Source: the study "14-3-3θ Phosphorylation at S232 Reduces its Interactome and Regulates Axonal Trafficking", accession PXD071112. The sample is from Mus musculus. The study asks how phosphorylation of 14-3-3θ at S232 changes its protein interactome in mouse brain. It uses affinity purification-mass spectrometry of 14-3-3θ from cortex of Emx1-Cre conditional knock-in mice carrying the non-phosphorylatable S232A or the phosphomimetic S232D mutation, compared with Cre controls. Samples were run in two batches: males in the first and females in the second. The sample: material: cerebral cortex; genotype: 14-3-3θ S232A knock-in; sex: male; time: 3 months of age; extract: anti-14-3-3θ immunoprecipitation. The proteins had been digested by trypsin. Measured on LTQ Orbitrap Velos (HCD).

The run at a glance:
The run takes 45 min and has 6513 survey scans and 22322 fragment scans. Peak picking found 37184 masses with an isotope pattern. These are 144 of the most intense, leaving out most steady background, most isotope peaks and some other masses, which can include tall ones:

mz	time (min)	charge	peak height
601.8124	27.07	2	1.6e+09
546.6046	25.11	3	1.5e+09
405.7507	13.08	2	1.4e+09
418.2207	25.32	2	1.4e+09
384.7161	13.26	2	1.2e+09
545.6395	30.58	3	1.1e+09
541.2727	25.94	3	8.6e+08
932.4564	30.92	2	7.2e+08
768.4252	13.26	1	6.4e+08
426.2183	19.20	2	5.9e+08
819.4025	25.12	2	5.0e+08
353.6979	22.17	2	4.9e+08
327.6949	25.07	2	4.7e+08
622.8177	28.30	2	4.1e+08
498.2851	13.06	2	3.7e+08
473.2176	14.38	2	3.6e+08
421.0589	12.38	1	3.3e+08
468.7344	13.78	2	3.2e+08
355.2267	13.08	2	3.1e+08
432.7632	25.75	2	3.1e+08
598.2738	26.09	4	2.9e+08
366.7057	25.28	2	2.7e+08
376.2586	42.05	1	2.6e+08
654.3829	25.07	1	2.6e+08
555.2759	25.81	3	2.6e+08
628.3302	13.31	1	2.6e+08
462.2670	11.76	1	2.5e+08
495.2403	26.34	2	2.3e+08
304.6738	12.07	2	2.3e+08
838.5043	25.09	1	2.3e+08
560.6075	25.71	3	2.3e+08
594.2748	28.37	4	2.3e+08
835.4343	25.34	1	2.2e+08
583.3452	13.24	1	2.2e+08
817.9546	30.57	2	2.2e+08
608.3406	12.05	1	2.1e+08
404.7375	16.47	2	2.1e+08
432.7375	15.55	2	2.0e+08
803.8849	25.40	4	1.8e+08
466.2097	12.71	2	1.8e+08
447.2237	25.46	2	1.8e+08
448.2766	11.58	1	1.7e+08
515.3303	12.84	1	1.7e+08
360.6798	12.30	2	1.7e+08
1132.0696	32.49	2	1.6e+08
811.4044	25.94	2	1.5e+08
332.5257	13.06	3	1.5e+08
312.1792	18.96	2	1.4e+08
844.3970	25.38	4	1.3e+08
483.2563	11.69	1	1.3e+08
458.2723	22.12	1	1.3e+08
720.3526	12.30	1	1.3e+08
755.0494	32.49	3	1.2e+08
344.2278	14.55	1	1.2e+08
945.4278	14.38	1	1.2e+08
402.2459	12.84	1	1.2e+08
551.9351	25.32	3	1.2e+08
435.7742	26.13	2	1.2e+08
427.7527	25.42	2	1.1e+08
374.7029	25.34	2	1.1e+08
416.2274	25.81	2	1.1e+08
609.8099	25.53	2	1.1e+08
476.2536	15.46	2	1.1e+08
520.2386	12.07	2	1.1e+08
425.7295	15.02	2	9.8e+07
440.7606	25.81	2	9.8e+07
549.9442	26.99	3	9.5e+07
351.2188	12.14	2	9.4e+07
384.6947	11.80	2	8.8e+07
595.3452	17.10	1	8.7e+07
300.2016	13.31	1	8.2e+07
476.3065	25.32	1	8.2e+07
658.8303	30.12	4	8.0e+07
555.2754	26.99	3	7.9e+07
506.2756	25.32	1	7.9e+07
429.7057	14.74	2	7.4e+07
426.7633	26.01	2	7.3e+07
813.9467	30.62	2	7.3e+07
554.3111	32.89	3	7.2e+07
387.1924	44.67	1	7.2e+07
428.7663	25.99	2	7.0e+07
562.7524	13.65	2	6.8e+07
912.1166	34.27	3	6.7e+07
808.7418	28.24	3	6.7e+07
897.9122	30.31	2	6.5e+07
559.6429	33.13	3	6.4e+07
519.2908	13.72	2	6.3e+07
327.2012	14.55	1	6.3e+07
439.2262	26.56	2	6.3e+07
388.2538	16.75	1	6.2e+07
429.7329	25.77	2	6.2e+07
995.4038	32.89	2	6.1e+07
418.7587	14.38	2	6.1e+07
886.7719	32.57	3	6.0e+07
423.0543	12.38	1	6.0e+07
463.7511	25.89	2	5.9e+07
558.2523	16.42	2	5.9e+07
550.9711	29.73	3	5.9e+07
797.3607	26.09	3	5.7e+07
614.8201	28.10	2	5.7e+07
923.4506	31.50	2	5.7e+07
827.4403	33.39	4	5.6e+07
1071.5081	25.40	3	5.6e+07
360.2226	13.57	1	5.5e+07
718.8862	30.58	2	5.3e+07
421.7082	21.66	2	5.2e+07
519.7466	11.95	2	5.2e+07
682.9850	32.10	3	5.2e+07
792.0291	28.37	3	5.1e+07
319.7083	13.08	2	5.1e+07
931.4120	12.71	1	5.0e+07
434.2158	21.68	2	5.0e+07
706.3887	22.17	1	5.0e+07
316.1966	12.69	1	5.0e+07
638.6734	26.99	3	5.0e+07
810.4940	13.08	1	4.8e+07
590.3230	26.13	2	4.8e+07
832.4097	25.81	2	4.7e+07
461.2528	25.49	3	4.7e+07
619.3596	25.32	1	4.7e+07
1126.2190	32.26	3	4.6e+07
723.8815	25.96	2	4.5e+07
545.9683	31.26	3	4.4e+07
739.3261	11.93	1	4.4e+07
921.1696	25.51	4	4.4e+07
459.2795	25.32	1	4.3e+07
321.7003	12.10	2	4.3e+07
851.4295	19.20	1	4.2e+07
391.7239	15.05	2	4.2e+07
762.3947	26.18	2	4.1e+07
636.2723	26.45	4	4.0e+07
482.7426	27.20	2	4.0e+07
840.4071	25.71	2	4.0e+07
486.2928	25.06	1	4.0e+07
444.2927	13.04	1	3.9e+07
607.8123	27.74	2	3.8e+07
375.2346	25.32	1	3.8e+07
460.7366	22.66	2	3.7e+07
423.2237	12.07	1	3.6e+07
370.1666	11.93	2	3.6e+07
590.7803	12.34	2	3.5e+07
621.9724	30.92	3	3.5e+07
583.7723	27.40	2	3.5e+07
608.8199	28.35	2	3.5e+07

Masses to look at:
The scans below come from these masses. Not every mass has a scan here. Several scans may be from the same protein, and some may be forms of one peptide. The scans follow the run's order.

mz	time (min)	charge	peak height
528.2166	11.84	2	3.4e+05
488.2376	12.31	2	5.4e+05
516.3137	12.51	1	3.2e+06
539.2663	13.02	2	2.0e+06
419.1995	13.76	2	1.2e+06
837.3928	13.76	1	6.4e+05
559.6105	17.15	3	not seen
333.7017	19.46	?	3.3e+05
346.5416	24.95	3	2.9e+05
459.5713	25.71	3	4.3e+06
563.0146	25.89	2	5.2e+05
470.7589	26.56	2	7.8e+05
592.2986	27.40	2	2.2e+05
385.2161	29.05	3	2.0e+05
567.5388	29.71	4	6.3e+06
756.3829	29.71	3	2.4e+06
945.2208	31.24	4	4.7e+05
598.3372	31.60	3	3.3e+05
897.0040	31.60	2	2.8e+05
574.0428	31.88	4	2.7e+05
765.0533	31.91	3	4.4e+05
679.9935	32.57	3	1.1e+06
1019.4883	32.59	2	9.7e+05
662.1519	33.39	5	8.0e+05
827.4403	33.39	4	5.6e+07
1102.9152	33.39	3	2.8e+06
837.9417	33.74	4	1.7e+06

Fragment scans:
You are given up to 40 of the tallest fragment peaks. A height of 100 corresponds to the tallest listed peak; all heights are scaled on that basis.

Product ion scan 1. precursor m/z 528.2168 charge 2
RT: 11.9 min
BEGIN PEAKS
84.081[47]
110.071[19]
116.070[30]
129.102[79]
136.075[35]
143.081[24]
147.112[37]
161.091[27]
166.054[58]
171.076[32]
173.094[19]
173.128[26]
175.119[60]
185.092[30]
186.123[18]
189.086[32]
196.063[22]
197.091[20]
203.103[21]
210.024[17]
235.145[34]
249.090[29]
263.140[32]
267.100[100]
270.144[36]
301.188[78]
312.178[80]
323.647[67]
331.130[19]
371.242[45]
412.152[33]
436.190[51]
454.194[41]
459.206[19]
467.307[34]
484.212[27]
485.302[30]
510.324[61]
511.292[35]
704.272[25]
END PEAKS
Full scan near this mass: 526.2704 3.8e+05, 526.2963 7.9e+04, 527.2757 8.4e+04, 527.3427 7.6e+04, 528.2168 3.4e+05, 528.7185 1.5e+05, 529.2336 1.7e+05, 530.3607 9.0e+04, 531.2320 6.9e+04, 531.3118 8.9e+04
Assigned peaks: 110.07: imm H, 161.09: a2, 171.08: b2-H2O, 175.12: y1, 189.09: b2, 270.14: b3-H2O, 312.18: y2, 459.21: y3
Peptide: STVASC(triox)M(ox)HR
Match confidence: high, 85%

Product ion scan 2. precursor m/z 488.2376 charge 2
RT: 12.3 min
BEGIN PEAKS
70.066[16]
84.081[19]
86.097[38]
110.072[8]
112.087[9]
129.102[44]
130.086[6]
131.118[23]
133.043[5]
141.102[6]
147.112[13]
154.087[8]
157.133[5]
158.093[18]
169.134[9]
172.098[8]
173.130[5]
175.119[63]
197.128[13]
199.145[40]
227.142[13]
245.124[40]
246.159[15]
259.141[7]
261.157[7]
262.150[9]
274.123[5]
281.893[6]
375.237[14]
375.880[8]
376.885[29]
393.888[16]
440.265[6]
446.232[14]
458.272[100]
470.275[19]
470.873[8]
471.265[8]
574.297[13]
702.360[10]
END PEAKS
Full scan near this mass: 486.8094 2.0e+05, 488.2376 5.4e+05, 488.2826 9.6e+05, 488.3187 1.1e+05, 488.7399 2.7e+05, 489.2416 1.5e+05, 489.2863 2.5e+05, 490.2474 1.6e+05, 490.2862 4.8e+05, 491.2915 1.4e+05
Assigned peaks: 86.10: imm L/I, 112.09: imm R-NH3, 133.04: imm C(cam), 158.09: y1-NH3, 175.12: y1, 246.16: y2, 274.12: b2, 446.23: y4, 574.30: y5, 702.36: y6
Peptide: LC(cam)QQAEAR
Match confidence: very high, 98%

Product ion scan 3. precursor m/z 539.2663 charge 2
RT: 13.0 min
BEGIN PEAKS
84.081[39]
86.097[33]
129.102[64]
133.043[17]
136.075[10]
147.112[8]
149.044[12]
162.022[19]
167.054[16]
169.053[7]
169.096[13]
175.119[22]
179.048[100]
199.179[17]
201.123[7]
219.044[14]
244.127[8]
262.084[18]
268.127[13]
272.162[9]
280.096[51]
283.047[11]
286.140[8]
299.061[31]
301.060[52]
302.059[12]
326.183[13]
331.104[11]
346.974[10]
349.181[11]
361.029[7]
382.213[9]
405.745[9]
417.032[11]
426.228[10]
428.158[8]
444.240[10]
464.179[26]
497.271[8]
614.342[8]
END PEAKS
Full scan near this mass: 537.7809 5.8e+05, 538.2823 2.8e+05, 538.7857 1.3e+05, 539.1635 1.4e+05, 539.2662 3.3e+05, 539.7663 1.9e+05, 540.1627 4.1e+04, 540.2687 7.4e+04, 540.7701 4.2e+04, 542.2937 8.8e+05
Assigned peaks: 84.08: imm K-NH3, 133.04: imm C(cam), 179.05: y1, 262.08: y2-H2O, 268.13: int(PST-H2O), 272.16: b5^2, 280.10: y2, 286.14: int(PST), 426.23: b4-H2O, 444.24: b4, 464.18: y4, 614.34: b6
Peptide: VDKTVAPSTC(cam)
Match confidence: very high, 99%

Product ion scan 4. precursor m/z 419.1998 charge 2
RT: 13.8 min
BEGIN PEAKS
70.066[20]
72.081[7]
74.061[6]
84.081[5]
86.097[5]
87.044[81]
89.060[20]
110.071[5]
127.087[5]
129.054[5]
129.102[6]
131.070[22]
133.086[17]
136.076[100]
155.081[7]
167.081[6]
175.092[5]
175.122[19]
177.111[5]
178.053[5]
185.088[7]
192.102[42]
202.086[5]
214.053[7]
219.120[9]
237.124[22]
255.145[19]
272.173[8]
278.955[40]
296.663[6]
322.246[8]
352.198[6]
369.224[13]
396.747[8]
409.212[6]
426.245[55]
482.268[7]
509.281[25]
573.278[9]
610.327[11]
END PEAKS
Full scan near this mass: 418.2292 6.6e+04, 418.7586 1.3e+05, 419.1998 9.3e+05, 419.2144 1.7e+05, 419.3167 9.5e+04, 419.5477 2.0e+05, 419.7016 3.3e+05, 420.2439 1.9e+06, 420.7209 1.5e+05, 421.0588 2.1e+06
Assigned peaks: 70.07: imm P, 74.06: imm T, 127.09: int(GP-CO), 136.08: imm Y, 155.08: int(GP), 175.12: y1, 237.12: a2, 255.15: y2-NH3, 272.17: y2, 352.20: y3-NH3, 369.22: y3, 409.21: y4-NH3, 426.25: y4, 509.28: y5-CH4SO, 573.28: y5, 610.33: y6-CH4SO
Peptide: YTM(ox)GPPR
Match confidence: very high, 99%

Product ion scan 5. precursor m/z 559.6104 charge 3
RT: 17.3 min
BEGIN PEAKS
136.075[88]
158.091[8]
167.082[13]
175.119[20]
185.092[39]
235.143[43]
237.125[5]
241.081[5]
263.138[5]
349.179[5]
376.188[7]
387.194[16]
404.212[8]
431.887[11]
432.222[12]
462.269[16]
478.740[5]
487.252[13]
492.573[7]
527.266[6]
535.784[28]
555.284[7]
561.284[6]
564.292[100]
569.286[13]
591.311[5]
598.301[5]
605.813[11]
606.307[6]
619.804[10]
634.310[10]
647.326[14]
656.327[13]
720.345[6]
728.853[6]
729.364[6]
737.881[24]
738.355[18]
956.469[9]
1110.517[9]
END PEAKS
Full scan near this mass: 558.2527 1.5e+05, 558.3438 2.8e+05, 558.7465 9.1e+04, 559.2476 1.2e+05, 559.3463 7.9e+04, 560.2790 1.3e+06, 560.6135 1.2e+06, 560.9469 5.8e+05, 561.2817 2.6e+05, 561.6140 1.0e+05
Assigned peaks: 136.08: imm Y, 158.09: y1-NH3, 175.12: y1, 647.33: y5
Peptide: YYGLTVWFPDM(ox)IR
Match confidence: low, 40%

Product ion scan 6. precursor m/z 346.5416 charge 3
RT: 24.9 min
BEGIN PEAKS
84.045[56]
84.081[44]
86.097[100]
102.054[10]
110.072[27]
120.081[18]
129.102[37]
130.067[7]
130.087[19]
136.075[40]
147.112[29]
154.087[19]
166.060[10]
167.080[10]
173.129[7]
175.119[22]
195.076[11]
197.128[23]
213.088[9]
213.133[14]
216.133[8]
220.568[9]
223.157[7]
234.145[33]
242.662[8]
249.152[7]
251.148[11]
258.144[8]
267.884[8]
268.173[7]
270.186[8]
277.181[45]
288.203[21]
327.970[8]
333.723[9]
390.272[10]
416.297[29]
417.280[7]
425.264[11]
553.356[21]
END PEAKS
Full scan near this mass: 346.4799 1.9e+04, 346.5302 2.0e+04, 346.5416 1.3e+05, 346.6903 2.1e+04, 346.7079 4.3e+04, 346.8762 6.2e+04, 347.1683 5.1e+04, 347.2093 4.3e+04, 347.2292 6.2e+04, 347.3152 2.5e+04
Assigned peaks: 84.05: imm E-H2O, 84.08: imm K-NH3, 86.10: imm L/I, 102.05: a1, 110.07: imm H, 129.10: y1-H2O, 130.09: y1-NH3, 147.11: y1, 277.18: y4^2, 333.72: y5^2, 416.30: y3, 553.36: y4
Peptide: EEILHLRK
Match confidence: very high, 99%

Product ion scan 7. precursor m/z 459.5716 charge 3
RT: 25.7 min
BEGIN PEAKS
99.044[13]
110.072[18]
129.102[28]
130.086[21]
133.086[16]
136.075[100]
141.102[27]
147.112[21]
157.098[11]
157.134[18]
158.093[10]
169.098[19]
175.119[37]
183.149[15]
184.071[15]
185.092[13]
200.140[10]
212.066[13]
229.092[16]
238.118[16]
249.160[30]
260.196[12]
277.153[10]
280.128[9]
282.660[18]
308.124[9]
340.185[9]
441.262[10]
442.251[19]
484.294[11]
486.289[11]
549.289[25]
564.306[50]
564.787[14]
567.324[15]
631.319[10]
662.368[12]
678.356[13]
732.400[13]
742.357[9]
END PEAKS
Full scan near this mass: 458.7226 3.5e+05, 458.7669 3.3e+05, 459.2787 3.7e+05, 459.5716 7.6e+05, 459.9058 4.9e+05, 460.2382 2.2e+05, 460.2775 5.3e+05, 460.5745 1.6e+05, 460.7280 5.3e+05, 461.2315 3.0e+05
Assigned peaks: 110.07: imm H, 129.10: y1-H2O, 130.09: y1-NH3, 136.08: imm Y, 147.11: y1, 212.07: b2-NH3, 229.09: b2, 260.20: y2, 484.29: y4, 567.32: y5-CH4SO, 631.32: y5, 742.36: y6-NH3
Peptide: NNLYLQM(ox)SHLK
Match confidence: very high, 99%

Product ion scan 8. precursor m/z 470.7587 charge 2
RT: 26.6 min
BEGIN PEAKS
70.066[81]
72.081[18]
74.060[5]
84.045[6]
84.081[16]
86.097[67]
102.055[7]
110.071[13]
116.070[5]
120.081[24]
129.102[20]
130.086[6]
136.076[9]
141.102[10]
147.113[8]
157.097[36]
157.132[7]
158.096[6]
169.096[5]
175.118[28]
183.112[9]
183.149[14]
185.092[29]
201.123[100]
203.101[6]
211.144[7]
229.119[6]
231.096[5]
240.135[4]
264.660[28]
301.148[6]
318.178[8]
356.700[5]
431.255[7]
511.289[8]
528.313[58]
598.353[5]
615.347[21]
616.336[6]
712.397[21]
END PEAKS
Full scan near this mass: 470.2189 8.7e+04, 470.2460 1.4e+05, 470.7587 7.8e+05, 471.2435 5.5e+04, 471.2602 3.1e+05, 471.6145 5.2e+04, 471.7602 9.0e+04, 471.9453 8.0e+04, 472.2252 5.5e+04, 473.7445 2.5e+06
Assigned peaks: 70.07: imm P, 86.10: imm L/I, 157.10: int(PS-CO), 175.12: y1, 183.15: int(LP-CO), 185.09: int(PS), 201.12: a2, 211.14: int(LP), 229.12: b2, 264.66: y4^2, 301.15: y2-NH3, 318.18: y2, 356.70: y6^2, 431.26: y3, 511.29: y4-NH3, 528.31: y4, 615.35: y5, 712.40: y6
Peptide: DLPSPIE(me)R
Match confidence: high, 90%

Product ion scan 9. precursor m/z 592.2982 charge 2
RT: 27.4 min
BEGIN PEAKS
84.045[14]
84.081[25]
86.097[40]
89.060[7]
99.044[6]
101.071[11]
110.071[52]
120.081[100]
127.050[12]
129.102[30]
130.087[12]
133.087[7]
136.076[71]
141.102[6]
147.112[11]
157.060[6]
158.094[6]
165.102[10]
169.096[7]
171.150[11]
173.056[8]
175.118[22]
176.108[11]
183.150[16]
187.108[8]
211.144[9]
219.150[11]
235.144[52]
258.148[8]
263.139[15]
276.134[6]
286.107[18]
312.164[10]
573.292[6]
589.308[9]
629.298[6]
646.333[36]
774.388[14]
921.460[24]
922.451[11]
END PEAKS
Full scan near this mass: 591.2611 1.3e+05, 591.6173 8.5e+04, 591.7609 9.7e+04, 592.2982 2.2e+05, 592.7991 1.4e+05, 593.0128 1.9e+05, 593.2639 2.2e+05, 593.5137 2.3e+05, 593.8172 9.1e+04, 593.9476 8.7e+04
Assigned peaks: 84.05: imm Q-NH3, 101.07: imm Q, 120.08: imm F, 136.08: imm Y, 158.09: y1-NH3, 175.12: y1, 235.14: a2, 263.14: b2, 276.13: int(FQ), 312.16: y3-NH3, 589.31: y5, 629.30: y6-NH3, 646.33: y6, 774.39: y7, 921.46: y8
Peptide: YVFQGPYGPR
Match confidence: very high, 99%

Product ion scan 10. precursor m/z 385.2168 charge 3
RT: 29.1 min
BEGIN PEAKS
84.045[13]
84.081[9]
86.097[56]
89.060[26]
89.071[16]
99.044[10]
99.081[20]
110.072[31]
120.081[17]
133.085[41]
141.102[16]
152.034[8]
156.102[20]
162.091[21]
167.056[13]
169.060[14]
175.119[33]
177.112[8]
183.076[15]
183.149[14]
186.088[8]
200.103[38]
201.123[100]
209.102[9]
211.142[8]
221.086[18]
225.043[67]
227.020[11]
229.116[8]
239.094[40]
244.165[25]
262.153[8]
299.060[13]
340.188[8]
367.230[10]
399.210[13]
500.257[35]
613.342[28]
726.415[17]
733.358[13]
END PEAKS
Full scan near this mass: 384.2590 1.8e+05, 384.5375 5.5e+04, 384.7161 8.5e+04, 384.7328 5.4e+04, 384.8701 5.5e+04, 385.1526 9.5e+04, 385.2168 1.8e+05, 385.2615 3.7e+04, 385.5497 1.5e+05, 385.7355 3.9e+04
Assigned peaks: 84.05: imm Q-NH3, 86.10: imm L/I, 110.07: imm H, 175.12: y1, 201.12: a2, 229.12: b2, 262.15: y2, 399.21: y3, 500.26: y4, 613.34: y5, 726.42: y6
Peptide: DIAQLLTHSR
Match confidence: high, 95%

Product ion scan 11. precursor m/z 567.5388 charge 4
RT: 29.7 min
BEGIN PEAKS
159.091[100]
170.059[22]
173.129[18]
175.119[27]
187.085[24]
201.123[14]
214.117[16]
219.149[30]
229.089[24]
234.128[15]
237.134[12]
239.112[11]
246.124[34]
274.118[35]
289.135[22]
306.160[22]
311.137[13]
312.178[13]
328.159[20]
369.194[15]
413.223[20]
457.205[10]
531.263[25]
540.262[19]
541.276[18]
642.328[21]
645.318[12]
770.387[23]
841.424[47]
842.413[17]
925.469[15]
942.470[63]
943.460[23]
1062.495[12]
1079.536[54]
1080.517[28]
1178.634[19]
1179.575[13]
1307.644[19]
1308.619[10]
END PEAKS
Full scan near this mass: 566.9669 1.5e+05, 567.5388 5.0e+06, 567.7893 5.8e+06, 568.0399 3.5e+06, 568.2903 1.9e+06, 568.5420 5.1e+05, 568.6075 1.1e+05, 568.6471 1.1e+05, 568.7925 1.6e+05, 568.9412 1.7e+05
Assigned peaks: 159.09: imm W, 173.13: a2, 175.12: y1, 201.12: b2, 214.12: int(VN), 237.13: int(VH), 239.11: int(HT), 246.12: int(SW-CO), 274.12: int(SW), 312.18: y2, 328.16: int(VNN), 369.19: b3-H2O, 413.22: y3, 457.21: int(NNVE), 531.26: y9-H2O^2, 540.26: y9^2, 541.28: y4, 642.33: y5, 645.32: y11-H2O^2, 770.39: y6, 841.42: y7, 942.47: y8, 943.46: b8-NH3, 1062.50: y9-NH3, 1079.54: y9, 1307.64: y11, 1308.62: b11-NH3
Peptide: ISWFVNNVEVHTAQTQTHR
Match confidence: very high, 99%

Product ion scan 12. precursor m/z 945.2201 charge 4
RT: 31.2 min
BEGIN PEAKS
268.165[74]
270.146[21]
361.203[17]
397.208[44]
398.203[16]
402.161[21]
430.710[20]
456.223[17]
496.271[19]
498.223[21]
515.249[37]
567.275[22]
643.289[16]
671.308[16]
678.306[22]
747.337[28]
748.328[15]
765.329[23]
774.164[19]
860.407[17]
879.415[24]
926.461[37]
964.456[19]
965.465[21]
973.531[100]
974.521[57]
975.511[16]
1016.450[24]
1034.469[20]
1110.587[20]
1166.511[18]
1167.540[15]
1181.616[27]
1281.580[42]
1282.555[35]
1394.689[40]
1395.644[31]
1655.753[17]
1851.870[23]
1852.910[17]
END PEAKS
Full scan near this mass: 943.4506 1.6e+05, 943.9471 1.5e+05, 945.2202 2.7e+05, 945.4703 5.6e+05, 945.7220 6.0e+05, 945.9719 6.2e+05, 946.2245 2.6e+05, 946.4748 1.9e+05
Assigned peaks: 270.15: int(PAT), 361.20: y3, 402.16: b4, 498.22: b5-NH3, 515.25: b5, 678.31: b6, 747.34: b7-H2O, 748.33: b7-NH3, 765.33: b7, 860.41: b8-H2O, 926.46: y17^2, 965.47: b9, 973.53: y9, 1034.47: b10-H2O, 1110.59: y10, 1181.62: y11
Peptide: (ac)-QSSGLYSLSSVVSVTSSSQPVTC(cam)NVAHPATNTKVDK
Match confidence: low, 40%

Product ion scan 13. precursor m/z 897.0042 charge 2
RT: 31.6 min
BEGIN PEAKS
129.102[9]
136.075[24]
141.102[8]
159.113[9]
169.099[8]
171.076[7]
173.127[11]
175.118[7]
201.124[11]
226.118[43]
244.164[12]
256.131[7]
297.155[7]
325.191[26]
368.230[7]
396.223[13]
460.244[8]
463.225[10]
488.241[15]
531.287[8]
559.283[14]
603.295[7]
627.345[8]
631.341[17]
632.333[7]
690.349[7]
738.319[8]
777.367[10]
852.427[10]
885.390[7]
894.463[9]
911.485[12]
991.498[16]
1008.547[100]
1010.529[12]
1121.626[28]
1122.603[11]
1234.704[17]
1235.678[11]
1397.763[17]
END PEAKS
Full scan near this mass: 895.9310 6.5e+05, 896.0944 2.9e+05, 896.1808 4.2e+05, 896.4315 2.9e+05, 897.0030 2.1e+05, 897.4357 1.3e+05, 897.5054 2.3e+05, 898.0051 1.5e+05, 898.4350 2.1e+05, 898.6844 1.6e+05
Assigned peaks: 136.08: imm Y, 141.10: a2, 169.10: b2, 173.13: int(LS-CO), 175.12: y1, 201.12: int(LS), 226.12: int(PQ), 297.16: b3, 396.22: b4, 531.29: a5, 559.28: b5, 894.46: y8-NH3, 911.49: y8, 991.50: y9-NH3, 1008.55: y9, 1121.63: y10, 1234.70: y11, 1397.76: y12
Peptide: APQVYILPPPAE(me)QLSR
Match confidence: low, 40%

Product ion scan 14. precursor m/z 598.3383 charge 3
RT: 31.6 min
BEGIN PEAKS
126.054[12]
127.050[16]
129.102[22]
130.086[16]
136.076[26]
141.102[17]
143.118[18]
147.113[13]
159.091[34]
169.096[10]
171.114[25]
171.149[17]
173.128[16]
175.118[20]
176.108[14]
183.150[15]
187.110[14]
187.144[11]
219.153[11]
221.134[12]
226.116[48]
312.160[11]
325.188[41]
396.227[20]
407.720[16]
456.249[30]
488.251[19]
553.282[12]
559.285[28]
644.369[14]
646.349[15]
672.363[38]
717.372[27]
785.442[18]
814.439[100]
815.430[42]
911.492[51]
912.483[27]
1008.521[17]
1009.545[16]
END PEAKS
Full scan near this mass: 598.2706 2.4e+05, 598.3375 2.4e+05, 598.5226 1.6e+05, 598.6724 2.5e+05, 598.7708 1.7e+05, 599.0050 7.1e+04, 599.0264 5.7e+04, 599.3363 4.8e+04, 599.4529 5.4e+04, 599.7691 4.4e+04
Assigned peaks: 136.08: imm Y, 141.10: a2, 169.10: b2, 175.12: y1, 226.12: int(PQ), 325.19: int(PQV), 396.23: b4, 407.72: y7^2, 456.25: y8^2, 488.25: int(PQVY), 559.29: b5, 646.35: y5, 672.36: b6, 814.44: y7, 911.49: y8
Peptide: APQVYILPPPAE(me)QLSR
Match confidence: high, 85%

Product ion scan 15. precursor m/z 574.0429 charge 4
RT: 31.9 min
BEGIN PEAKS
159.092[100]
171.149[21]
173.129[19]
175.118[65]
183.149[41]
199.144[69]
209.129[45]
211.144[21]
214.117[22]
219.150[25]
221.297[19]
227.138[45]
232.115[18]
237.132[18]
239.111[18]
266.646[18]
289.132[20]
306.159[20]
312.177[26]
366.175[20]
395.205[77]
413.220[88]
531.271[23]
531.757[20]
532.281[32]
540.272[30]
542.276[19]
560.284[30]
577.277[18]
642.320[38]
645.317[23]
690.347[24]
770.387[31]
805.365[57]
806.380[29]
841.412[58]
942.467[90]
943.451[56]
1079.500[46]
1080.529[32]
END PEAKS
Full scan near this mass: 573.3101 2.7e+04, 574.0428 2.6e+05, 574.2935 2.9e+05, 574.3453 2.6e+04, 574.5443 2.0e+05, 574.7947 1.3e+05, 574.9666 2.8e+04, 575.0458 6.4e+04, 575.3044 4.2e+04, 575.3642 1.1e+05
Relative to scan 11, the neutral mass is about 26.02 Da heavier. The peaks in common include that scan's y1, y2, y5, y6, y7, y8 and y9^2. Moved by the same mass: scan 11's b2 to 227.14.
Assigned peaks: 159.09: imm W, 175.12: y1, 199.14: a2, 209.13: b2-H2O, 214.12: int(VN), 227.14: b2, 237.13: int(VH), 239.11: int(HT), 312.18: y2, 366.18: int(EVH), 395.21: b3-H2O, 413.22: b3, 531.27: y9-H2O^2, 531.76: y9-NH3^2, 540.27: y9^2, 542.28: b4-H2O, 560.28: b4, 642.32: y5, 645.32: y11-H2O^2, 770.39: y6, 841.41: y7, 942.47: y8
Peptide: (+26)-ISWFVNNVEVHTAQTQTHR
Match confidence: high, 85%

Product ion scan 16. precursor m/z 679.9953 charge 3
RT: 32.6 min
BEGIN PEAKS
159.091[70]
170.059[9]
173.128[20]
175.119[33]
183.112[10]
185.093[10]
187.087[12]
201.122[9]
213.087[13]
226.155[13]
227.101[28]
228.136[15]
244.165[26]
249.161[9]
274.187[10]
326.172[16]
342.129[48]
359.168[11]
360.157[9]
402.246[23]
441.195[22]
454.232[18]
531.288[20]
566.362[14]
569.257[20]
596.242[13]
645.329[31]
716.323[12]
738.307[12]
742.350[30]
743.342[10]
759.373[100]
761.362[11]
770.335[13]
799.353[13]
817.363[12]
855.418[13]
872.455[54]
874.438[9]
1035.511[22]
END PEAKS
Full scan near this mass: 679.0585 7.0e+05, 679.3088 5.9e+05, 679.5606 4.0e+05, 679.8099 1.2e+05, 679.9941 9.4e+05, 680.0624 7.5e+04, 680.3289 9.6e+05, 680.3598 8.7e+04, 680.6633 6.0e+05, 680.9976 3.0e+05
Assigned peaks: 159.09: imm W, 175.12: y1, 185.09: a2, 213.09: b2, 227.10: int(PE), 274.19: y2, 326.17: int(PEV), 342.13: b3, 402.25: y3, 441.20: b4, 454.23: int(PEVQ), 531.29: y4, 569.26: b5, 645.33: y5, 716.32: b6, 742.35: y6-NH3, 759.37: y6, 799.35: b7-H2O, 817.36: b7, 872.46: y7, 1035.51: y8
Peptide: DPEVQFTWYINNEQVR
Match confidence: very high, 99%

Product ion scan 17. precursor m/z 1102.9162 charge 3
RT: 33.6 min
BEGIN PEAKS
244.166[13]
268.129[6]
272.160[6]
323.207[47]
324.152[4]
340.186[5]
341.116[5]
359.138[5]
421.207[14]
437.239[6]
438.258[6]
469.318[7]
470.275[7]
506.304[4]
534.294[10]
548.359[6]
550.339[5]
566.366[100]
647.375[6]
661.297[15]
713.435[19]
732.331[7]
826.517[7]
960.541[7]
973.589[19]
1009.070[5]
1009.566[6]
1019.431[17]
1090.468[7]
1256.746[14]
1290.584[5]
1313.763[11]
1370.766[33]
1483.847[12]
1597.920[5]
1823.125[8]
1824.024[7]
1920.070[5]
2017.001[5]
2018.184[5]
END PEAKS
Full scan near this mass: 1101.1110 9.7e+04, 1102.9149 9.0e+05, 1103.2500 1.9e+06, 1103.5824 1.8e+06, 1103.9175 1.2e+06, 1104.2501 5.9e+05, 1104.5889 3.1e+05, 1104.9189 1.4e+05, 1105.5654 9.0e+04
Assigned peaks: 244.17: y2, 272.16: b3, 323.21: int(PPK), 340.19: int(PEL), 359.14: int(PTC(cam)), 421.21: int(PPPE), 437.24: int(PPEL), 469.32: y4, 470.28: int(FPPK), 534.29: int(PPPEL), 566.37: y5, 647.38: int(PPPELL), 661.30: int(PSTC(cam)SK), 713.44: y6, 826.52: y7, 960.54: y18^2, 973.59: y8, 1009.07: y19^2, 1009.57: y19^2 isotope, 1256.75: y11, 1290.58: b12, 1313.76: y12, 1370.77: y13, 1483.85: y14, 1920.07: y18
Peptide: TVAPSTC(cam)SKPTC(cam)PPPELLGGPSVFIFPPKPK
Match confidence: high, 90%

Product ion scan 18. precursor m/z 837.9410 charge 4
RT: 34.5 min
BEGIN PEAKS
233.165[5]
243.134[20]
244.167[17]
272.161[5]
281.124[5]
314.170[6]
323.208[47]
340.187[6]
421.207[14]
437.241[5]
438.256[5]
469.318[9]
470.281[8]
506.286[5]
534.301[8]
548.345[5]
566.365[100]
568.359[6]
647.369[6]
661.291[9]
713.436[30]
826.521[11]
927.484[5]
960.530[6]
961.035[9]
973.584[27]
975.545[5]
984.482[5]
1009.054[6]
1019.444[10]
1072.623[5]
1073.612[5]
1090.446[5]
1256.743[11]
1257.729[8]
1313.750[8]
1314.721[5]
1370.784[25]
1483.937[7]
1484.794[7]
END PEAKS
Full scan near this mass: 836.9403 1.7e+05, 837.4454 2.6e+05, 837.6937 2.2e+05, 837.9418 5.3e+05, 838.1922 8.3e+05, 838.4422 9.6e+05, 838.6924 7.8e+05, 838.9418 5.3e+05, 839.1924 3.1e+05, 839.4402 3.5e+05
Assigned peaks: 243.13: b2, 244.17: y2, 314.17: b3, 323.21: int(PPK), 340.19: int(PEL), 421.21: int(PPPE), 437.24: int(PPEL), 469.32: y4, 566.37: y5, 713.44: y6, 826.52: y7, 973.58: y8, 1256.74: y11, 1313.75: y12, 1370.78: y13
Peptide: (ac)-TVAPSTC(cam)SKPTC(cam)PPPELLGGPSVFIFPPKPK
Match confidence: very low, 35%

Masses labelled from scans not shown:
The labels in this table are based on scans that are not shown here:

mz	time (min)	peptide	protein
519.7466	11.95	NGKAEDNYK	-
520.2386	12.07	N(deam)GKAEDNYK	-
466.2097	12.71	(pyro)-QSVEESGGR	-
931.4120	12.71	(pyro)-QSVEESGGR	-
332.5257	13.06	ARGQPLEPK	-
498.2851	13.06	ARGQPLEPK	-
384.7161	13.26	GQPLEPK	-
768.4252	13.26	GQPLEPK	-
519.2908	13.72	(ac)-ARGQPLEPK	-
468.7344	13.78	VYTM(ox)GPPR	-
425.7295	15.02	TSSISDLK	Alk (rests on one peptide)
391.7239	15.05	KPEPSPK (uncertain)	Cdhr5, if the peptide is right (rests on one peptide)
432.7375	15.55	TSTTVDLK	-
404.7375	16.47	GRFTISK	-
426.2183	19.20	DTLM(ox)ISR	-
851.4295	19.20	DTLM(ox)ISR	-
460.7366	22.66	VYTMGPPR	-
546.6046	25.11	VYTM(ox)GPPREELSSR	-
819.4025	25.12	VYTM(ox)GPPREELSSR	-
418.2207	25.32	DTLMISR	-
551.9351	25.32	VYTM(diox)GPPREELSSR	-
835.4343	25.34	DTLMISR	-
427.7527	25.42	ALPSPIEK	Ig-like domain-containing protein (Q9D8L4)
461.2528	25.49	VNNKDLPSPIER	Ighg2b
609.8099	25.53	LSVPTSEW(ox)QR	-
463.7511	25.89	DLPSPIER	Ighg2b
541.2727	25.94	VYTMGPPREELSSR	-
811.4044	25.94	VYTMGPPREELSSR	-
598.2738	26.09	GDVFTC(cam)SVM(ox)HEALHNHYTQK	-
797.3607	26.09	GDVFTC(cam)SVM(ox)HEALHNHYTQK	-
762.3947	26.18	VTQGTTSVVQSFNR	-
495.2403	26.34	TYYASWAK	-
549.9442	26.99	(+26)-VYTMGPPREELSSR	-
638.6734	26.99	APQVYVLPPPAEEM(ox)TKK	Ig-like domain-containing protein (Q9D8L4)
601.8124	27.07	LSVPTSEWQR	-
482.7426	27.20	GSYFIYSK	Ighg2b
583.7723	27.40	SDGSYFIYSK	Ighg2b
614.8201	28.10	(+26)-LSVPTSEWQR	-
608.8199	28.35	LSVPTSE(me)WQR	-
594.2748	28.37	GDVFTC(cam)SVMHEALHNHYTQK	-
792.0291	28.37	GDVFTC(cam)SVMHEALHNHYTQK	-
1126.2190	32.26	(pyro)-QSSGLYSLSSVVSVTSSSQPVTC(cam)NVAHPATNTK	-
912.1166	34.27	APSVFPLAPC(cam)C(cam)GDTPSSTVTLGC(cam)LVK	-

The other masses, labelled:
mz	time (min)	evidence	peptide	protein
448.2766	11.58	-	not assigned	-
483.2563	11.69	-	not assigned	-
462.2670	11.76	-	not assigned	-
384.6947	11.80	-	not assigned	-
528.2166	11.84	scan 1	STVASC(triox)M(ox)HR	Camk2a
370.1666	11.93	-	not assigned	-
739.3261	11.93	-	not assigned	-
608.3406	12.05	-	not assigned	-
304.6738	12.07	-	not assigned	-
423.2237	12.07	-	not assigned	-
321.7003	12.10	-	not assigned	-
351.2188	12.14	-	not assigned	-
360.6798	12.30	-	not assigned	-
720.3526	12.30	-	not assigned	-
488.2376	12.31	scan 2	LC(cam)QQAEAR	Sh3bp5l
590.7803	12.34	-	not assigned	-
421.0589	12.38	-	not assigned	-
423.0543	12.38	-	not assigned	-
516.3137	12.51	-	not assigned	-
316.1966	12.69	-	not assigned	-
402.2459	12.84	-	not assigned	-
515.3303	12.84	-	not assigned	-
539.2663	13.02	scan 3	VDKTVAPSTC(cam)	-
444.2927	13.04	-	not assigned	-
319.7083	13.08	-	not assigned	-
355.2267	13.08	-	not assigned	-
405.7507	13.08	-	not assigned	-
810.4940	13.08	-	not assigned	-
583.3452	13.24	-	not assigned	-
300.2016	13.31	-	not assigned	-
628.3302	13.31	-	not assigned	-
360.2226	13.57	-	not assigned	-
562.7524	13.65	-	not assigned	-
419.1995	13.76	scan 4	YTM(ox)GPPR	-
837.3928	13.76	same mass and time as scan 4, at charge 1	YTM(ox)GPPR	-
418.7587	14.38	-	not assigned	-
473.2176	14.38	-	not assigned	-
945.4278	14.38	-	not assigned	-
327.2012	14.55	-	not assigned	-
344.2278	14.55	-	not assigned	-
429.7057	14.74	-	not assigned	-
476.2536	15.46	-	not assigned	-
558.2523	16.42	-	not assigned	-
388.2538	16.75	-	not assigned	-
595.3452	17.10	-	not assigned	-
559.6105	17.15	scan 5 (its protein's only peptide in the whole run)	YYGLTVWFPDM(ox)IR (only a guess)	Sv2a (or a close relative), if the peptide is right (rests on one peptide)
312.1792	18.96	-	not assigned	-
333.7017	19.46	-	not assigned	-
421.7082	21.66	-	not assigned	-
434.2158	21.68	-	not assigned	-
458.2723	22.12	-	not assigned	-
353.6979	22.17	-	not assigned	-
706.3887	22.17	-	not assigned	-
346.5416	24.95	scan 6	EEILHLRK	Hap1
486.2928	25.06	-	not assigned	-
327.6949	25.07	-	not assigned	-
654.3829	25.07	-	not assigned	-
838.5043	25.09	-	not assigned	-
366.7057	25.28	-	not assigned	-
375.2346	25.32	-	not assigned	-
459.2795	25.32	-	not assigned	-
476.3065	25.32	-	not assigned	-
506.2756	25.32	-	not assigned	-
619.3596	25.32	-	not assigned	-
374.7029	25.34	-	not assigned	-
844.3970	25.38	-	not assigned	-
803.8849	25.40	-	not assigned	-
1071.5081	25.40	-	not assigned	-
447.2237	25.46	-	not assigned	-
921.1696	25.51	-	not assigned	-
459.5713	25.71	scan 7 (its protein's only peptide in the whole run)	NNLYLQM(ox)SHLK	Ighv5-4 (rests on one peptide)
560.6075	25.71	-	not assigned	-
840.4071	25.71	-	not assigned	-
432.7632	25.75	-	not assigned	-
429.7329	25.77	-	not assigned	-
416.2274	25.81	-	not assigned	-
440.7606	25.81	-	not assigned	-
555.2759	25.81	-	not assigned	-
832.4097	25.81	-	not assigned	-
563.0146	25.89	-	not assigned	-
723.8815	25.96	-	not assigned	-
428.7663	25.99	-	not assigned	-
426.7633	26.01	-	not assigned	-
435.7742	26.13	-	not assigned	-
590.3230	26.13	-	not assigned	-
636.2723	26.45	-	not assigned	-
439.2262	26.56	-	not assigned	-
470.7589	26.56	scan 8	DLPSPIE(me)R	Ighg2b
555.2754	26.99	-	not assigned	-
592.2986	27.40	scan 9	YVFQGPYGPR	Hap1
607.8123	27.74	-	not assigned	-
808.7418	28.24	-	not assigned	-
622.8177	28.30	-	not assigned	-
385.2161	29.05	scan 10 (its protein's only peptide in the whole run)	DIAQLLTHSR	Scai (rests on one peptide)
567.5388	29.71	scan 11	ISWFVNNVEVHTAQTQTHR	Ighg2b (or a close relative)
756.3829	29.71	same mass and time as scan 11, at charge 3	ISWFVNNVEVHTAQTQTHR	Ighg2b (or a close relative)
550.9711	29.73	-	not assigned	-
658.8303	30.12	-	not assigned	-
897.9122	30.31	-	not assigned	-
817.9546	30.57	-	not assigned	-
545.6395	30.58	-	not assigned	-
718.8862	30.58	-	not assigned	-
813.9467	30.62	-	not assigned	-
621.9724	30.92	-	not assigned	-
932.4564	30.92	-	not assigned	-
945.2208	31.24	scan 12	(ac)-QSSGLYSLSSVVSVTSSSQPVTC(cam)NVAHPATNTKVDK (only a guess)	-
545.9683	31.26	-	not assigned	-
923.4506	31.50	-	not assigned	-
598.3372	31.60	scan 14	APQVYILPPPAE(me)QLSR	Ighg2b
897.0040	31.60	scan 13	APQVYILPPPAE(me)QLSR (only a guess)	Ighg2b, if the peptide is right
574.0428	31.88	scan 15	(+26)-ISWFVNNVEVHTAQTQTHR	Ighg2b (or a close relative)
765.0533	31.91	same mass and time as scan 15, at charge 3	(+26)-ISWFVNNVEVHTAQTQTHR	Ighg2b (or a close relative)
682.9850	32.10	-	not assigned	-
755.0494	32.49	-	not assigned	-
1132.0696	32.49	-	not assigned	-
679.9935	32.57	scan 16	DPEVQFTWYINNEQVR	-
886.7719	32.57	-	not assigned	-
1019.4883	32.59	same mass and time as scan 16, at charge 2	DPEVQFTWYINNEQVR	-
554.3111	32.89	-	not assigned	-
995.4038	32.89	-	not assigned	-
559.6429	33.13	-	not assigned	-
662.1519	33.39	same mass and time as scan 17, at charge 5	TVAPSTC(cam)SKPTC(cam)PPPELLGGPSVFIFPPKPK	-
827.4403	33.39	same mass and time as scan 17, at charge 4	TVAPSTC(cam)SKPTC(cam)PPPELLGGPSVFIFPPKPK	-
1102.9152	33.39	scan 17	TVAPSTC(cam)SKPTC(cam)PPPELLGGPSVFIFPPKPK	-
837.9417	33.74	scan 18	(ac)-TVAPSTC(cam)SKPTC(cam)PPPELLGGPSVFIFPPKPK (only a guess)	-
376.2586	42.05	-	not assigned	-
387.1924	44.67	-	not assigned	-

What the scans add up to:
- Scans 6 and 9: 2 peptides of Huntingtin-associated protein 1 (Hap1, O35668). These scans cover residues 80-89 and 193-200 of its 628 residues.
- Scans 8, 11, 14 and 15: 3 peptides of Immunoglobulin heavy constant gamma 2B (Ighg2b, P01867). These scans cover residues 163-181, 215-222 and 233-248 of its 404 residues. 1 of the peptides could also come from a close relative. Scan 13 may belong here too.